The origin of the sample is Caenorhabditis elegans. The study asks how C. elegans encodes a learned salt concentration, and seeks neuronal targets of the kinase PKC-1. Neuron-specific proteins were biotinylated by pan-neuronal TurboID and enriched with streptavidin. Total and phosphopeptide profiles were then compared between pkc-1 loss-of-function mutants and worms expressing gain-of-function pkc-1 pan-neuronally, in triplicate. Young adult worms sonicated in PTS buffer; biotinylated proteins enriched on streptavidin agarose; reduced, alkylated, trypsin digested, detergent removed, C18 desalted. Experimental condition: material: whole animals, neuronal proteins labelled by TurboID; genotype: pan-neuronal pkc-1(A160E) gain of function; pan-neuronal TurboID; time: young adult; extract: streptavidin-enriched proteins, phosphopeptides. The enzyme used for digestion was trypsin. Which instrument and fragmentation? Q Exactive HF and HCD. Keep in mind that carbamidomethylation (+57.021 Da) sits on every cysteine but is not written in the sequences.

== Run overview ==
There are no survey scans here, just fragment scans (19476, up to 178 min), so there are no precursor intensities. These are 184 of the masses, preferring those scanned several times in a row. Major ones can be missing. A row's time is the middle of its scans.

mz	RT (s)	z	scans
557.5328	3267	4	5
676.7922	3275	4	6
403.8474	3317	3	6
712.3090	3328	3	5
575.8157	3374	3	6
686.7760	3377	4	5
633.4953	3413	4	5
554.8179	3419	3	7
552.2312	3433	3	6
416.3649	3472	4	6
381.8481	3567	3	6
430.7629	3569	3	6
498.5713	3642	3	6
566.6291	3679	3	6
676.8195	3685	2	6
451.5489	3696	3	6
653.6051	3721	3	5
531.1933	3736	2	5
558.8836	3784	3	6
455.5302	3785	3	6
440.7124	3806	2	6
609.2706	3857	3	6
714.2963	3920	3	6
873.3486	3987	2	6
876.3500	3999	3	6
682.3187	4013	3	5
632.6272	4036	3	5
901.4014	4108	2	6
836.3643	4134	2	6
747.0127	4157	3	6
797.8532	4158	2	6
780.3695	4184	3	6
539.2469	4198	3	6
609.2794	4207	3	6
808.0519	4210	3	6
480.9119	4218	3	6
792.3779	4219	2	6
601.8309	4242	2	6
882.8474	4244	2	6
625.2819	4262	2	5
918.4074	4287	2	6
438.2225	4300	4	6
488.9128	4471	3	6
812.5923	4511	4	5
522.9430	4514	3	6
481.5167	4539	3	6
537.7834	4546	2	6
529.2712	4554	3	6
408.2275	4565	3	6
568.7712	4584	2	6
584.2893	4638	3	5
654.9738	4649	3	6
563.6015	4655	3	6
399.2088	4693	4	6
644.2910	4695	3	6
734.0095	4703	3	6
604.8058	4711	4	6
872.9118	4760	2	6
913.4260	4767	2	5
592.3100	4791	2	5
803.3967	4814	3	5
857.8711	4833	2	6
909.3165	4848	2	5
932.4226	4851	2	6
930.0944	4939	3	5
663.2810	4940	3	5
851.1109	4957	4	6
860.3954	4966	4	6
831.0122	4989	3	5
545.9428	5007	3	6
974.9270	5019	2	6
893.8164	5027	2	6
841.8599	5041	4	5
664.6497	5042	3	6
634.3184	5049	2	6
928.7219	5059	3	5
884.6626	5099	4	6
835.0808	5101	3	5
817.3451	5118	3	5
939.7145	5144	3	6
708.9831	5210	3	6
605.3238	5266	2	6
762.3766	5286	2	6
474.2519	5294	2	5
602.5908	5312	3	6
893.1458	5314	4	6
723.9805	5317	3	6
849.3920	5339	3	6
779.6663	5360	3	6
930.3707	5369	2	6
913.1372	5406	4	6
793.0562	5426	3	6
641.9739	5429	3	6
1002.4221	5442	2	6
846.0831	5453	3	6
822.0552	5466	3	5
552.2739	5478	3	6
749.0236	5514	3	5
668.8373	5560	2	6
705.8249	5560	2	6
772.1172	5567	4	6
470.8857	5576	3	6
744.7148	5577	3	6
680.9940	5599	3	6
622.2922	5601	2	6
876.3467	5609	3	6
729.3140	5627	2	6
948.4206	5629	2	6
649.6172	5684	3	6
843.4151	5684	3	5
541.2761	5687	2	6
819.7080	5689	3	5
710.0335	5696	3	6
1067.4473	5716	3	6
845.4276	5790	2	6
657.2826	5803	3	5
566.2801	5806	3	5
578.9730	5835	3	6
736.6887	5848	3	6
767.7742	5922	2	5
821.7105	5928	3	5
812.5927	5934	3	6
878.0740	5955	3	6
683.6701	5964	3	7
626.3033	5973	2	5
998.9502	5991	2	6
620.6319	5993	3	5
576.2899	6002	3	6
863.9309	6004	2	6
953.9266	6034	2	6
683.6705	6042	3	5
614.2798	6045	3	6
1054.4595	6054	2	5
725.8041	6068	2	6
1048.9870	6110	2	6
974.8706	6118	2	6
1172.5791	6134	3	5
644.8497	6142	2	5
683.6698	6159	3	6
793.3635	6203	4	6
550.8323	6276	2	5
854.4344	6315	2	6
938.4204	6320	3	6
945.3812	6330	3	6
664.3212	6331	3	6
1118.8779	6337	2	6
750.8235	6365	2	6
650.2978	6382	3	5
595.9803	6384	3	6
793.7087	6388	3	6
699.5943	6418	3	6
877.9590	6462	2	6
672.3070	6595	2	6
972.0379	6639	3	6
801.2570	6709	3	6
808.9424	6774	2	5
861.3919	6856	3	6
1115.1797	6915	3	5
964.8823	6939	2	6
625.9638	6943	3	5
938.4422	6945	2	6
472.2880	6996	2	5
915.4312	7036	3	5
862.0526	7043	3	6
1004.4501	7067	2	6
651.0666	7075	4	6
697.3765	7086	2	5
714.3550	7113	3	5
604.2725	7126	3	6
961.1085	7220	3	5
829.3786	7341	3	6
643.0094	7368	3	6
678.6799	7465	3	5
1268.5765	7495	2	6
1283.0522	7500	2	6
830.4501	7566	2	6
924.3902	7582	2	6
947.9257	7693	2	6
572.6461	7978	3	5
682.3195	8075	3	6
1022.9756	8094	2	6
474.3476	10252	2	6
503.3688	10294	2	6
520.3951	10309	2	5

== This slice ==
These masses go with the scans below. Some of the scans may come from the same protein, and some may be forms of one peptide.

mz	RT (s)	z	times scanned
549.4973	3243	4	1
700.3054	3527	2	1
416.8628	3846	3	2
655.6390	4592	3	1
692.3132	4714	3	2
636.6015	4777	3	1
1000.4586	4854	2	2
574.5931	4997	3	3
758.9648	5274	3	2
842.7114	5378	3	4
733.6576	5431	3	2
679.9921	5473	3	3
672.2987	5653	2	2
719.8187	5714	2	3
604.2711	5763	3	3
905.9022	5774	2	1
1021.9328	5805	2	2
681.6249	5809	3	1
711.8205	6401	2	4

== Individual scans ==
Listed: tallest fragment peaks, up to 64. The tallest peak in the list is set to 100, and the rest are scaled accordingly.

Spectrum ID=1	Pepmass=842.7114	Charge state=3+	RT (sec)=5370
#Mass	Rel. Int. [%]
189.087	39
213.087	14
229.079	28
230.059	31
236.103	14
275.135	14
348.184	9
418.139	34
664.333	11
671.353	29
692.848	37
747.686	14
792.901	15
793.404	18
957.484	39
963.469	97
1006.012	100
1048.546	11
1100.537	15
Best candidate: TSS[+79.9663]CPDITSLGLNHPTTSAASSGGK
Chance of being right: 65%
Lower-ranked matches: TS[+79.9663]SCPDITSLGLNHPTTSAASSGGK (prob. 15%); T[+79.9663]SSCPDITSLGLNHPTTSAASSGGK (prob. 5%)
The fragments leave the site open.
From: C2 domain-containing protein (CELE_DH11.5, G5EDP5)
Peaks accounted for, assuming the first:
189.087  b_2
213.087  int PD
348.184  y_4
418.139  b_4-H3PO4
664.333  y_8
692.848  y_15 2+
792.901  y_17 2+
793.404  y_17 2+ iso1
957.484  y_20 2+
963.469  y_11
1006.012  y_21 2+
1100.537  y_12

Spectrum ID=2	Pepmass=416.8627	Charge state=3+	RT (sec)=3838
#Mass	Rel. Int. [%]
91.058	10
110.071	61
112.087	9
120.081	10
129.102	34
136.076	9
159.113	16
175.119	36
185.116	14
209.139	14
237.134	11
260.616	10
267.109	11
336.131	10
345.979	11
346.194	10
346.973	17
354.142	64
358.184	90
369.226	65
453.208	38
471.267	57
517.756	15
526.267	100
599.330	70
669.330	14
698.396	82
Best candidate: not identified

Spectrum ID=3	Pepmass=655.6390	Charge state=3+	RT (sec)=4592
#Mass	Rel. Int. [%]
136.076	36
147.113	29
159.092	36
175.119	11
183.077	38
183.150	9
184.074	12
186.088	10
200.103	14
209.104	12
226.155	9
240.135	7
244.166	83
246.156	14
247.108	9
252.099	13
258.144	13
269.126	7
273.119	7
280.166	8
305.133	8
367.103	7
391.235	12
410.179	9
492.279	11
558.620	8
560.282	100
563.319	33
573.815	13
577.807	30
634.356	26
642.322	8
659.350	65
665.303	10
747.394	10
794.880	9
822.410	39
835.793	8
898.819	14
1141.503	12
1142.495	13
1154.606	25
Best candidate: unassigned
A peptide near this m/z would explain some peaks: NAHSATTWSGQYVGGAEAR (3+), giving y_1 175.119, b_2 186.088, y_2 246.156, b_4 410.179, y_6 560.282, y_7 659.350, y_8 822.410, b_11 1141.503

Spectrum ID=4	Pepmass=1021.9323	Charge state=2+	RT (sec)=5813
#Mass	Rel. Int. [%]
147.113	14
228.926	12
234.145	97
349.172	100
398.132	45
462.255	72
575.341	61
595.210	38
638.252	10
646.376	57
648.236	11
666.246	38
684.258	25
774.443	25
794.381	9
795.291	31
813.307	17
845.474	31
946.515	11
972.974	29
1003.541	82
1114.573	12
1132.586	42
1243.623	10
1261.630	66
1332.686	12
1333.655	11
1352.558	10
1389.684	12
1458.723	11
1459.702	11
Best candidate: EGGDGAS[+79.9663]GAEEGTAQALLDSK
Chance of being right: 99%
From: Calcium-transporting ATPase (mca-3, Q95XP5)
Peaks accounted for:
147.113  y_1
234.145  y_2
349.172  y_3
398.132  b_5-H2O
462.255  y_4
575.341  y_5
646.376  y_6
684.258  b_9-H3PO4
774.443  y_7
813.307  b_10-H3PO4
845.474  y_8
946.515  y_9
1003.541  y_10
1114.573  y_11-H2O
1132.586  y_11
1243.623  y_12-H2O
1261.630  y_12
1389.684  y_14
1458.723  y_15-H3PO4

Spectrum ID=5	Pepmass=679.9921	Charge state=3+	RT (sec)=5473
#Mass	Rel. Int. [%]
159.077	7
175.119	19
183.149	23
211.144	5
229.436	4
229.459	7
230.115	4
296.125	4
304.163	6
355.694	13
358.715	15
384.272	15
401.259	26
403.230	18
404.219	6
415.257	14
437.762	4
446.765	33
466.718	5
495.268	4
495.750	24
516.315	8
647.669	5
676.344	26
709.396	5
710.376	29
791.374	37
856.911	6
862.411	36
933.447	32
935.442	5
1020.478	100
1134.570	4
Best candidate: VKRPCS[+79.9663]PISAADCLVER
Chance of being right: 99%
From: C2 domain-containing protein (CELE_DH11.5, G5EDP5)
Peaks accounted for:
159.077  int SA
175.119  y_1
211.144  b_2-NH3
230.115  int SAA
304.163  y_2
355.694  b_6-H3PO4 2+
384.272  b_3
403.230  y_3
404.219  b_7-H3PO4 2+
516.315  y_4
676.344  y_5
710.376  b_6-H3PO4
791.374  y_6
856.911  y_15-H3PO4 2+
862.411  y_7
933.447  y_8
1020.478  y_9

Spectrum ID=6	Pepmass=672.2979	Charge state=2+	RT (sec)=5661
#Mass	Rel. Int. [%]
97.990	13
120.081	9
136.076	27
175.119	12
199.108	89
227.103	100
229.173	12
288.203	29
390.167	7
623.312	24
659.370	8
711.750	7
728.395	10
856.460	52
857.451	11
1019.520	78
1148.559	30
Best candidate: PEYGAS[+79.9663]LEELR
Chance of being right: 99%
From: Calcium-transporting ATPase (mca-3, Q95XP5)
Peaks accounted for:
136.076  immonium Y
175.119  y_1
199.108  a_2
227.103  b_2
288.203  y_2
390.167  b_3
623.312  precursor-H3PO4 2+
659.370  y_5
728.395  y_6-H3PO4
856.460  y_8-H3PO4
1019.520  y_9-H3PO4
1148.559  y_10-H3PO4

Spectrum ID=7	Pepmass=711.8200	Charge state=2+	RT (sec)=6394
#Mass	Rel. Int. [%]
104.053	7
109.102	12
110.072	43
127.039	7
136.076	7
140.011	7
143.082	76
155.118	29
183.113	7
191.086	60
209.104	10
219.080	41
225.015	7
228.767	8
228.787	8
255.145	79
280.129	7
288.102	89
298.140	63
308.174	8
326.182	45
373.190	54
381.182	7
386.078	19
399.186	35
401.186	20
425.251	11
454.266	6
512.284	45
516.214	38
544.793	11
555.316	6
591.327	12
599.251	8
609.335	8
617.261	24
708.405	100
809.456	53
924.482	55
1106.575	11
Best candidate: SMS[+79.9663]LDTPVSVAHV
Chance of being right: 95%
From: Calcium-transporting ATPase (mca-3, Q95XP5)
Peaks accounted for:
104.053  immonium M
110.072  immonium H
191.086  a_2
209.104  int AH
219.080  b_2
255.145  y_2
288.102  b_3-H3PO4
308.174  y_3-H2O
326.182  y_3
386.078  b_3
401.186  b_4-H3PO4
425.251  y_4
454.266  int PVSVA
512.284  y_5
516.214  b_5-H3PO4
591.327  int PVSVAH
617.261  b_6-H3PO4
708.405  y_7
809.456  y_8
924.482  y_9
1106.575  y_11-H3PO4

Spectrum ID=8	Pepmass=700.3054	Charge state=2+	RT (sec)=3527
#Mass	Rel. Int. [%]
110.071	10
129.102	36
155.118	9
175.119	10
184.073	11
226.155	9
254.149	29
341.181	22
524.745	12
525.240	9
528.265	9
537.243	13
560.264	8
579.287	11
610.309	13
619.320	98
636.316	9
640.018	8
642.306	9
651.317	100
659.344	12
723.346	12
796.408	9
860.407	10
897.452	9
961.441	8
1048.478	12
Best candidate: S[+79.9663]IASTHSVQSM[+15.9949]R
Chance of being right: 99%
From: Calcium-transporting ATPase (mca-3, Q95XP5)
Peaks accounted for:
110.071  immonium H
175.119  y_1
254.149  b_3-H3PO4
341.181  b_4-H3PO4
524.745  y_9 2+
528.265  y_10-CH4SO 2+
537.243  y_4
560.264  y_10 2+
579.287  b_6-H3PO4
636.316  y_5
651.317  precursor-H3PO4 2+
659.344  y_6-CH4SO
723.346  y_6
796.408  y_7-CH4SO
860.407  y_7
897.452  y_8-CH4SO
961.441  y_8
1048.478  y_9

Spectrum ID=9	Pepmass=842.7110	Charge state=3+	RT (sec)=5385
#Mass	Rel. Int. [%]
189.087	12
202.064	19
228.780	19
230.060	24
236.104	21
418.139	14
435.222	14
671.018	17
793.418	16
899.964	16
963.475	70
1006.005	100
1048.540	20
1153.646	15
Best candidate: TSS[+79.9663]CPDITSLGLNHPTTSAASSGGK
Chance of being right: 45%
Lower-ranked matches: TS[+79.9663]SCPDITSLGLNHPTTSAASSGGK (prob. 10%)
The fragments leave the site open.
From: C2 domain-containing protein (CELE_DH11.5, G5EDP5), if the peptide is right
Peaks accounted for, assuming the first:
189.087  b_2
418.139  b_4-H3PO4
435.222  y_5
899.964  y_19 2+
963.475  y_11
1006.005  y_21 2+

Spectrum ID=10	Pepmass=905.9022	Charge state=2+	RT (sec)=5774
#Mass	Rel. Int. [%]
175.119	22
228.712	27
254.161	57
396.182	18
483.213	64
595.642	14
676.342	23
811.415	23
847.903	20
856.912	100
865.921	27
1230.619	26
Best candidate: RPCS[+79.9663]PISAADCLVER
Chance of being right: 90%
From: C2 domain-containing protein (CELE_DH11.5, G5EDP5)
Peaks accounted for:
175.119  y_1
254.161  b_2
396.182  b_3-H2O
483.213  b_4-H3PO4
676.342  y_5
856.912  precursor-H3PO4 2+
1230.619  y_11

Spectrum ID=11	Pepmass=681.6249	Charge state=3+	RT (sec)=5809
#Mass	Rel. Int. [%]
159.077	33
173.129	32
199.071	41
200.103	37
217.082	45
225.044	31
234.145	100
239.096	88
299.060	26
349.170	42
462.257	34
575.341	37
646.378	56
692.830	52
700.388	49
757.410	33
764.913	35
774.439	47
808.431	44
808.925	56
Same neutral mass as scan 4, at another charge and at about the same time. Recurring here: that scan's y_2, y_3, y_4, y_5, y_6 and y_7.
Best candidate: EGGDGAS[+79.9663]GAEEGTAQALLDSK
Chance of being right: 60%
Lower-ranked matches: EGGDGASGAEEGT[+79.9663]AQALLDSK (prob. 30%)
The fragments leave the site open.
From: Calcium-transporting ATPase (mca-3, Q95XP5)
Peaks accounted for, assuming the first:
159.077  a_2
200.103  int AQ
234.145  y_2
349.170  y_3
462.257  y_4
575.341  y_5
646.378  y_6
757.410  y_7-NH3
774.439  y_7

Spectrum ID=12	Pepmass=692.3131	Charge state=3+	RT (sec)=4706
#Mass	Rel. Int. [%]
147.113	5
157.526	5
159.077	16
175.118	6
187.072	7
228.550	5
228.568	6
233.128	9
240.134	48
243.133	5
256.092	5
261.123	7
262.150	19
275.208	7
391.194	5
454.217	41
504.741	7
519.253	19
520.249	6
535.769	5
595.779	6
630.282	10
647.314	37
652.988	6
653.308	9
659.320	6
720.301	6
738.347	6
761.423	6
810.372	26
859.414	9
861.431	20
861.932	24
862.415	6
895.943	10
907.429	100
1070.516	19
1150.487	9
Best candidate: DAS[+79.9663]PIRPSYTPYQQESR
Chance of being right: 99%
From: Intermediate filament protein ifp-1 (ifp-1, Q09501)
Peaks accounted for:
159.077  a_2
175.118  y_1
187.072  b_2
233.128  int PY-CO
256.092  b_3-H3PO4
261.123  int PY
262.150  y_2
391.194  y_3
454.217  y_7 2+
504.741  y_8 2+
519.253  y_4
535.769  b_10-H3PO4 2+
630.282  y_5-NH3
647.314  y_5
720.301  b_6
810.372  y_6
861.431  y_14 2+
861.932  y_14 2+ iso1
895.943  y_15-H3PO4 2+
907.429  y_7
1070.516  b_10-H3PO4
1150.487  b_10-H2O

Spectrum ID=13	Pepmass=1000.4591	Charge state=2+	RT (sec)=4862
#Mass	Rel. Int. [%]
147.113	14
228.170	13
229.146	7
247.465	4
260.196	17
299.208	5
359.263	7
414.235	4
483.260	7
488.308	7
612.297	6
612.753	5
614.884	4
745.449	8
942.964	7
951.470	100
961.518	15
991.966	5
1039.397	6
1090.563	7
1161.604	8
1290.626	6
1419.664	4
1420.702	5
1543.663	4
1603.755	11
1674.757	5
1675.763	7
Best candidate: VKADS[+79.9663]EEAESEGTVEVLK
Chance of being right: 99%
From: C-type lectin domain-containing protein 180 (clec-180, Q19970)
Peaks accounted for:
147.113  y_1
228.170  b_2
260.196  y_2
299.208  b_3
359.263  y_3
414.235  b_4
483.260  b_5-H3PO4
488.308  y_4
612.297  b_6-H3PO4
745.449  y_7
951.470  precursor-H3PO4 2+
961.518  y_9
1039.397  b_9
1090.563  y_10
1161.604  y_11
1290.626  y_12
1543.663  b_15-H3PO4
1674.757  y_16-H3PO4
1675.763  y_16-H3PO4 iso1

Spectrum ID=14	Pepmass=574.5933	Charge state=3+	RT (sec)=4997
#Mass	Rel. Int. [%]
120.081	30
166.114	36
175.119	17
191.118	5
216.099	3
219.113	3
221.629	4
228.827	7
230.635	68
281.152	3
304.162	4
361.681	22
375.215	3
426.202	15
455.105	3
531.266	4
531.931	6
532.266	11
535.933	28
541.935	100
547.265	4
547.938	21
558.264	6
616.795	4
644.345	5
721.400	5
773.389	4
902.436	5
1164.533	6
Best candidate: AFRSS[+79.9663]LEEFDERR
Chance of being right: 60%
Lower-ranked matches: AFRS[+79.9663]SLEEFDERR (prob. 35%)
The fragments leave the site open.
From: Calcium-transporting ATPase (mca-3, Q95XP5)
Peaks accounted for, assuming the first:
120.081  immonium F
166.114  y_2 2+
175.119  y_1
191.118  a_2
219.113  b_2
221.629  y_3-H2O 2+
230.635  y_3 2+
361.681  y_5 2+
375.215  b_3
426.202  y_6 2+
531.266  b_5-H3PO4
541.935  precursor-H3PO4 3+
547.265  y_8 2+
558.264  y_4-NH3
644.345  b_6-H3PO4
773.389  b_7-H3PO4
902.436  b_8-H3PO4
1164.533  b_10-H3PO4

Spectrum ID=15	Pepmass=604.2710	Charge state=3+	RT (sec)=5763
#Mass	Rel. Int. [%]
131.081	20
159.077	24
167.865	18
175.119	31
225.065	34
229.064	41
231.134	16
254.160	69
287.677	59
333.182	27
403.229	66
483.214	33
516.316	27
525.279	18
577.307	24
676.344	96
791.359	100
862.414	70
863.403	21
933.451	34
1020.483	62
Same neutral mass as scan 10, in a different charge state and at about the same time. The peaks in common include scan 10's b_2, y_1 and y_5.
Best candidate: RPCS[+79.9663]PISAADCLVER
Chance of being right: 99%
From: C2 domain-containing protein (CELE_DH11.5, G5EDP5)
Peaks accounted for:
131.081  int SA-CO
159.077  int SA
175.119  y_1
254.160  b_2
403.229  y_3
483.214  b_4-H3PO4
516.316  y_4
676.344  y_5
791.359  y_6
862.414  y_7
933.451  y_8
1020.483  y_9

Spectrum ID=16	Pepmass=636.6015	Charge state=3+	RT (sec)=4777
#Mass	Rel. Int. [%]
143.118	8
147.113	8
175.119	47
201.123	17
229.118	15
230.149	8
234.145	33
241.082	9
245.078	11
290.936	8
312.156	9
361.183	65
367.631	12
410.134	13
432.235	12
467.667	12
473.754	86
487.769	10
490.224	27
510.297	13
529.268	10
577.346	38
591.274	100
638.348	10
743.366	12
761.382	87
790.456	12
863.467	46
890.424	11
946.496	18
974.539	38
Best candidate: TKS[+79.9663]FTEDEEGLTEGER
Chance of being right: 55%
Lower-ranked matches: TKSFT[+79.9663]EDEEGLTEGER (prob. 30%); T[+79.9663]KSFTEDEEGLTEGER (prob. 5%)
The fragments leave the site open.
From: TropoNin T (tnt-3, A0A4V6M4Y3)
Peaks accounted for, assuming the first:
175.119  y_1
230.149  b_2
245.078  int ED
361.183  y_3
490.224  y_4
591.274  y_5
743.366  y_7-H2O
761.382  y_7
890.424  y_8

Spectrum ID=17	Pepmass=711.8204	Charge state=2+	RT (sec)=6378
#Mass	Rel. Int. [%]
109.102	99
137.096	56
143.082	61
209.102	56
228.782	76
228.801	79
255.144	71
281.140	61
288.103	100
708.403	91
Best candidate: S[+79.9663]MSLDTPVSVAHV
Chance of being right: 45%
Lower-ranked matches: SMS[+79.9663]LDTPVSVAHV (prob. 35%); SMSLDT[+79.9663]PVSVAHV (prob. 10%)
The fragments leave the site open.
From: Calcium-transporting ATPase (mca-3, Q95XP5)
Peaks accounted for, assuming the first:
255.144  y_2
288.103  b_3-H3PO4
708.403  y_7

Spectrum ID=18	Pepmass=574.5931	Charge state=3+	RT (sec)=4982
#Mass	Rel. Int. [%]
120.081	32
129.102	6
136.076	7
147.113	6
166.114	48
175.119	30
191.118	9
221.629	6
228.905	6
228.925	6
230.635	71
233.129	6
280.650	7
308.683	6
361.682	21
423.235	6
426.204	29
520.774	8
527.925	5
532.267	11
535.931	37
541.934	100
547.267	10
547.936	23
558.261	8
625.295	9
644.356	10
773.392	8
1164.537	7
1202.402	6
Best candidate: AFRSS[+79.9663]LEEFDERR
Chance of being right: 60%
Lower-ranked matches: AFRS[+79.9663]SLEEFDERR (prob. 40%)
The fragments leave the site open.
From: Calcium-transporting ATPase (mca-3, Q95XP5)
Peaks accounted for, assuming the first:
120.081  immonium F
166.114  y_2 2+
175.119  y_1
191.118  a_2
221.629  y_3-H2O 2+
230.635  y_3 2+
361.682  y_5 2+
426.204  y_6 2+
541.934  precursor-H3PO4 3+
547.267  y_8 2+
558.261  y_4-NH3
625.295  y_10-H3PO4 2+
644.356  b_6-H3PO4
773.392  b_7-H3PO4
1164.537  b_10-H3PO4

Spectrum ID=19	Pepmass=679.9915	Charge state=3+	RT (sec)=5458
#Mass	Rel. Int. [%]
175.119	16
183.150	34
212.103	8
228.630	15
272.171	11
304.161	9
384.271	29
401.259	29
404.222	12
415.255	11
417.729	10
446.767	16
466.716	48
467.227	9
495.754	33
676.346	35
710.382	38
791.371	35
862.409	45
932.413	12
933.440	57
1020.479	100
Same precursor as scan 5 and at about the same time. Recurring here: that scan's b_3, y_1, y_2, y_5, y_6, y_7, y_8 and y_9.
Best candidate: VKRPCS[+79.9663]PISAADCLVER
Chance of being right: 99%
From: C2 domain-containing protein (CELE_DH11.5, G5EDP5)
Peaks accounted for:
175.119  y_1
304.161  y_2
384.271  b_3
404.222  b_7-H3PO4 2+
467.227  y_8 2+
676.346  y_5
710.382  b_6-H3PO4
791.371  y_6
862.409  y_7
933.440  y_8
1020.479  y_9

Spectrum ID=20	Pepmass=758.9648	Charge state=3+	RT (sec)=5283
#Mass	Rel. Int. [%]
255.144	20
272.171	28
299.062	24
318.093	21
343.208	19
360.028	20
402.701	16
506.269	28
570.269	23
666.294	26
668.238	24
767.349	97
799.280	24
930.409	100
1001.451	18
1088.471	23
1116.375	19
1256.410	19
Best candidate: RGTS[+79.9663]ADMSDDASAYTCYAPR
Chance of being right: 60%
Lower-ranked matches: RGT[+79.9663]SADMSDDASAYTCYAPR (prob. 35%)
The fragments leave the site open.
From: C2 domain-containing protein (CELE_DH11.5, G5EDP5)
Peaks accounted for, assuming the first:
255.144  y_2-NH3
272.171  y_2
318.093  int SDD
343.208  y_3
506.269  y_4
570.269  b_6-H3PO4
666.294  y_5
668.238  b_6
767.349  y_6
799.280  b_7
930.409  y_7
1001.451  y_8
1088.471  y_9
1116.375  b_10
1256.410  b_12-H2O

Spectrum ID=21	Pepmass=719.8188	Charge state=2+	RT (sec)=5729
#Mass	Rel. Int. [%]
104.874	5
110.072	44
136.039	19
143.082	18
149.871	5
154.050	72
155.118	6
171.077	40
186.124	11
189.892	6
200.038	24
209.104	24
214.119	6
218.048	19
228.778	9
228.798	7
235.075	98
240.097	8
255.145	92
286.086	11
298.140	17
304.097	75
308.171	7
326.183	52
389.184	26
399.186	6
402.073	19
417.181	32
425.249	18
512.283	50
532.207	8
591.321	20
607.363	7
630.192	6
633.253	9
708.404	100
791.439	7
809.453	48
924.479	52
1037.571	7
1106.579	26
Relative to scan 7, this peptide measures about 16.00 Da heavier. Shared peaks include that scan's y_2, y_3, y_4, y_5, y_7, y_8 and y_9. Moved by the same mass: scan 7's b_2 to 235.075, b_3 to 402.073.
Best candidate: SM[+15.9949]S[+79.9663]LDTPVSVAHV
Chance of being right: 99%
From: Calcium-transporting ATPase (mca-3, Q95XP5)
Peaks accounted for:
110.072  immonium H
171.077  b_2-CH4SO
209.104  int AH
235.075  b_2
255.145  y_2
304.097  b_3-H3PO4
308.171  y_3-H2O
326.183  y_3
402.073  b_3
417.181  b_4-H3PO4
425.249  y_4
512.283  y_5
532.207  b_5-H3PO4
591.321  int PVSVAH
633.253  b_6-H3PO4
708.404  y_7
791.439  y_8-H2O
809.453  y_8
924.479  y_9
1037.571  y_10
1106.579  y_11-H3PO4

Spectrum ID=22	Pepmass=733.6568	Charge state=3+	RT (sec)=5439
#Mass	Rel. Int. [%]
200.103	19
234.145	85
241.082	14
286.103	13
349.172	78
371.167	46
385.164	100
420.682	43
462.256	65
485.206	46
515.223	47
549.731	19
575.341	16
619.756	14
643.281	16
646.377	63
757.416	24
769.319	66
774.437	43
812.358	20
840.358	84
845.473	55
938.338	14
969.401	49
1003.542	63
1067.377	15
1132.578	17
Against scan 4, this peptide measures about 156.10 Da heavier. The peaks in common include scan 4's y_3, y_4, y_5, y_6, y_7, y_8, y_10 and y_11.
Best candidate: REGGDGAS[+79.9663]GAEEGTAQALLDSK
Chance of being right: 99%
From: Calcium-transporting ATPase (mca-3, Q95XP5)
Peaks accounted for:
200.103  int AQ
234.145  y_2
349.172  y_3
385.164  b_9-H3PO4 2+
420.682  b_10-H3PO4 2+
462.256  y_4
485.206  b_11-H3PO4 2+
515.223  b_5
549.731  b_12-H3PO4 2+
575.341  y_5
643.281  b_7
646.377  y_6
757.416  y_7-NH3
769.319  b_9-H3PO4
774.437  y_7
840.358  b_10-H3PO4
845.473  y_8
938.338  b_10
969.401  b_11-H3PO4
1003.542  y_10
1067.377  b_11
1132.578  y_11

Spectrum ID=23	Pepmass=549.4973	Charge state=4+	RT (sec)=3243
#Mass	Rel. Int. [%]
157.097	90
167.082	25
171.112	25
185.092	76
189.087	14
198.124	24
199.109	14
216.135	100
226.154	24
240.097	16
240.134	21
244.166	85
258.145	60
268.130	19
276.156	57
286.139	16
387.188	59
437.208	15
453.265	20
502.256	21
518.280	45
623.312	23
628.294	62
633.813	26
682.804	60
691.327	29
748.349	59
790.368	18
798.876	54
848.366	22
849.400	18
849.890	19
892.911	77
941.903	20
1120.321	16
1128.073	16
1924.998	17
Best candidate: KSPSTTNDSGRGS[+79.9663]QGHLEEK
Chance of being right: 65%
Lower-ranked matches: KSPSTTNDS[+79.9663]GRGSQGHLEEK (prob. 25%)
The fragments leave the site open.
From: C2 domain-containing protein (CELE_DH11.5, G5EDP5)
Peaks accounted for, assuming the first:
157.097  b_3 2+
167.082  int SP-H2O
185.092  int SP
189.087  int ST
198.124  b_2-H2O
199.109  b_2-NH3
216.135  b_2
258.145  y_2-H2O
268.130  int PST-H2O
276.156  y_2
286.139  int PST
387.188  y_3-H2O
518.280  y_4
633.813  y_12-H3PO4 2+
682.804  y_12 2+
691.327  y_13-H3PO4 2+
748.349  y_14-H3PO4 2+
790.368  b_16-H3PO4 2+
798.876  y_15-H3PO4 2+
849.400  y_16-H3PO4 2+
892.911  y_17-H3PO4 2+
941.903  y_17 2+

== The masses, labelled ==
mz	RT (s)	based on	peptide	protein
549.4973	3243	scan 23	KSPSTTNDSGRGS[+79.9663]QGHLEEK (site uncertain)	C2 domain-containing protein (G5EDP5)
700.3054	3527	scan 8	S[+79.9663]IASTHSVQSM[+15.9949]R	mca-3
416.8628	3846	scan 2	unlabelled	-
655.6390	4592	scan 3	unlabelled	-
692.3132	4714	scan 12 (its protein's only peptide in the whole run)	DAS[+79.9663]PIRPSYTPYQQESR	ifp-1 (rests on one peptide)
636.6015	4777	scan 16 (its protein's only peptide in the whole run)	TKS[+79.9663]FTEDEEGLTEGER (site uncertain)	tnt-3 (rests on one peptide)
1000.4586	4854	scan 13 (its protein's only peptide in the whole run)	VKADS[+79.9663]EEAESEGTVEVLK	clec-180 (rests on one peptide)
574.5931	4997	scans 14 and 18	AFRSS[+79.9663]LEEFDERR (site uncertain)	mca-3
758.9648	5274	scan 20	RGTS[+79.9663]ADMSDDASAYTCYAPR (site uncertain)	C2 domain-containing protein (G5EDP5)
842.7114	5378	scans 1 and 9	TSS[+79.9663]CPDITSLGLNHPTTSAASSGGK (site uncertain)	C2 domain-containing protein (G5EDP5)
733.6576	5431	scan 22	REGGDGAS[+79.9663]GAEEGTAQALLDSK	mca-3
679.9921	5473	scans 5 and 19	VKRPCS[+79.9663]PISAADCLVER	C2 domain-containing protein (G5EDP5)
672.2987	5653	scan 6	PEYGAS[+79.9663]LEELR	mca-3
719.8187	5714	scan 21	SM[+15.9949]S[+79.9663]LDTPVSVAHV	mca-3
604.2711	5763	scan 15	RPCS[+79.9663]PISAADCLVER	C2 domain-containing protein (G5EDP5)
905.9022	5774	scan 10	RPCS[+79.9663]PISAADCLVER	C2 domain-containing protein (G5EDP5)
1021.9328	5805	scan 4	EGGDGAS[+79.9663]GAEEGTAQALLDSK	mca-3
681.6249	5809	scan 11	EGGDGAS[+79.9663]GAEEGTAQALLDSK (site uncertain)	mca-3
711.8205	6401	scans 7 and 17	SMS[+79.9663]LDTPVSVAHV	mca-3

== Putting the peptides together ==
- Scans 1, 5, 10, 15, 19, 20 and 23: 5 peptides of C2 domain-containing protein (CELE_DH11.5, G5EDP5). These scans cover residues 144-163, 260-279, 318-342 and 360-376 of its 825 residues. Scan 9 may belong here too.
- Scans 4, 6, 7, 8, 11, 14, 17, 18, 21 and 22: 6 peptides of Calcium-transporting ATPase (mca-3, Q95XP5). These scans cover residues 2-12, 277-298, 1086-1110 and 1222-1234 of its 1234 residues.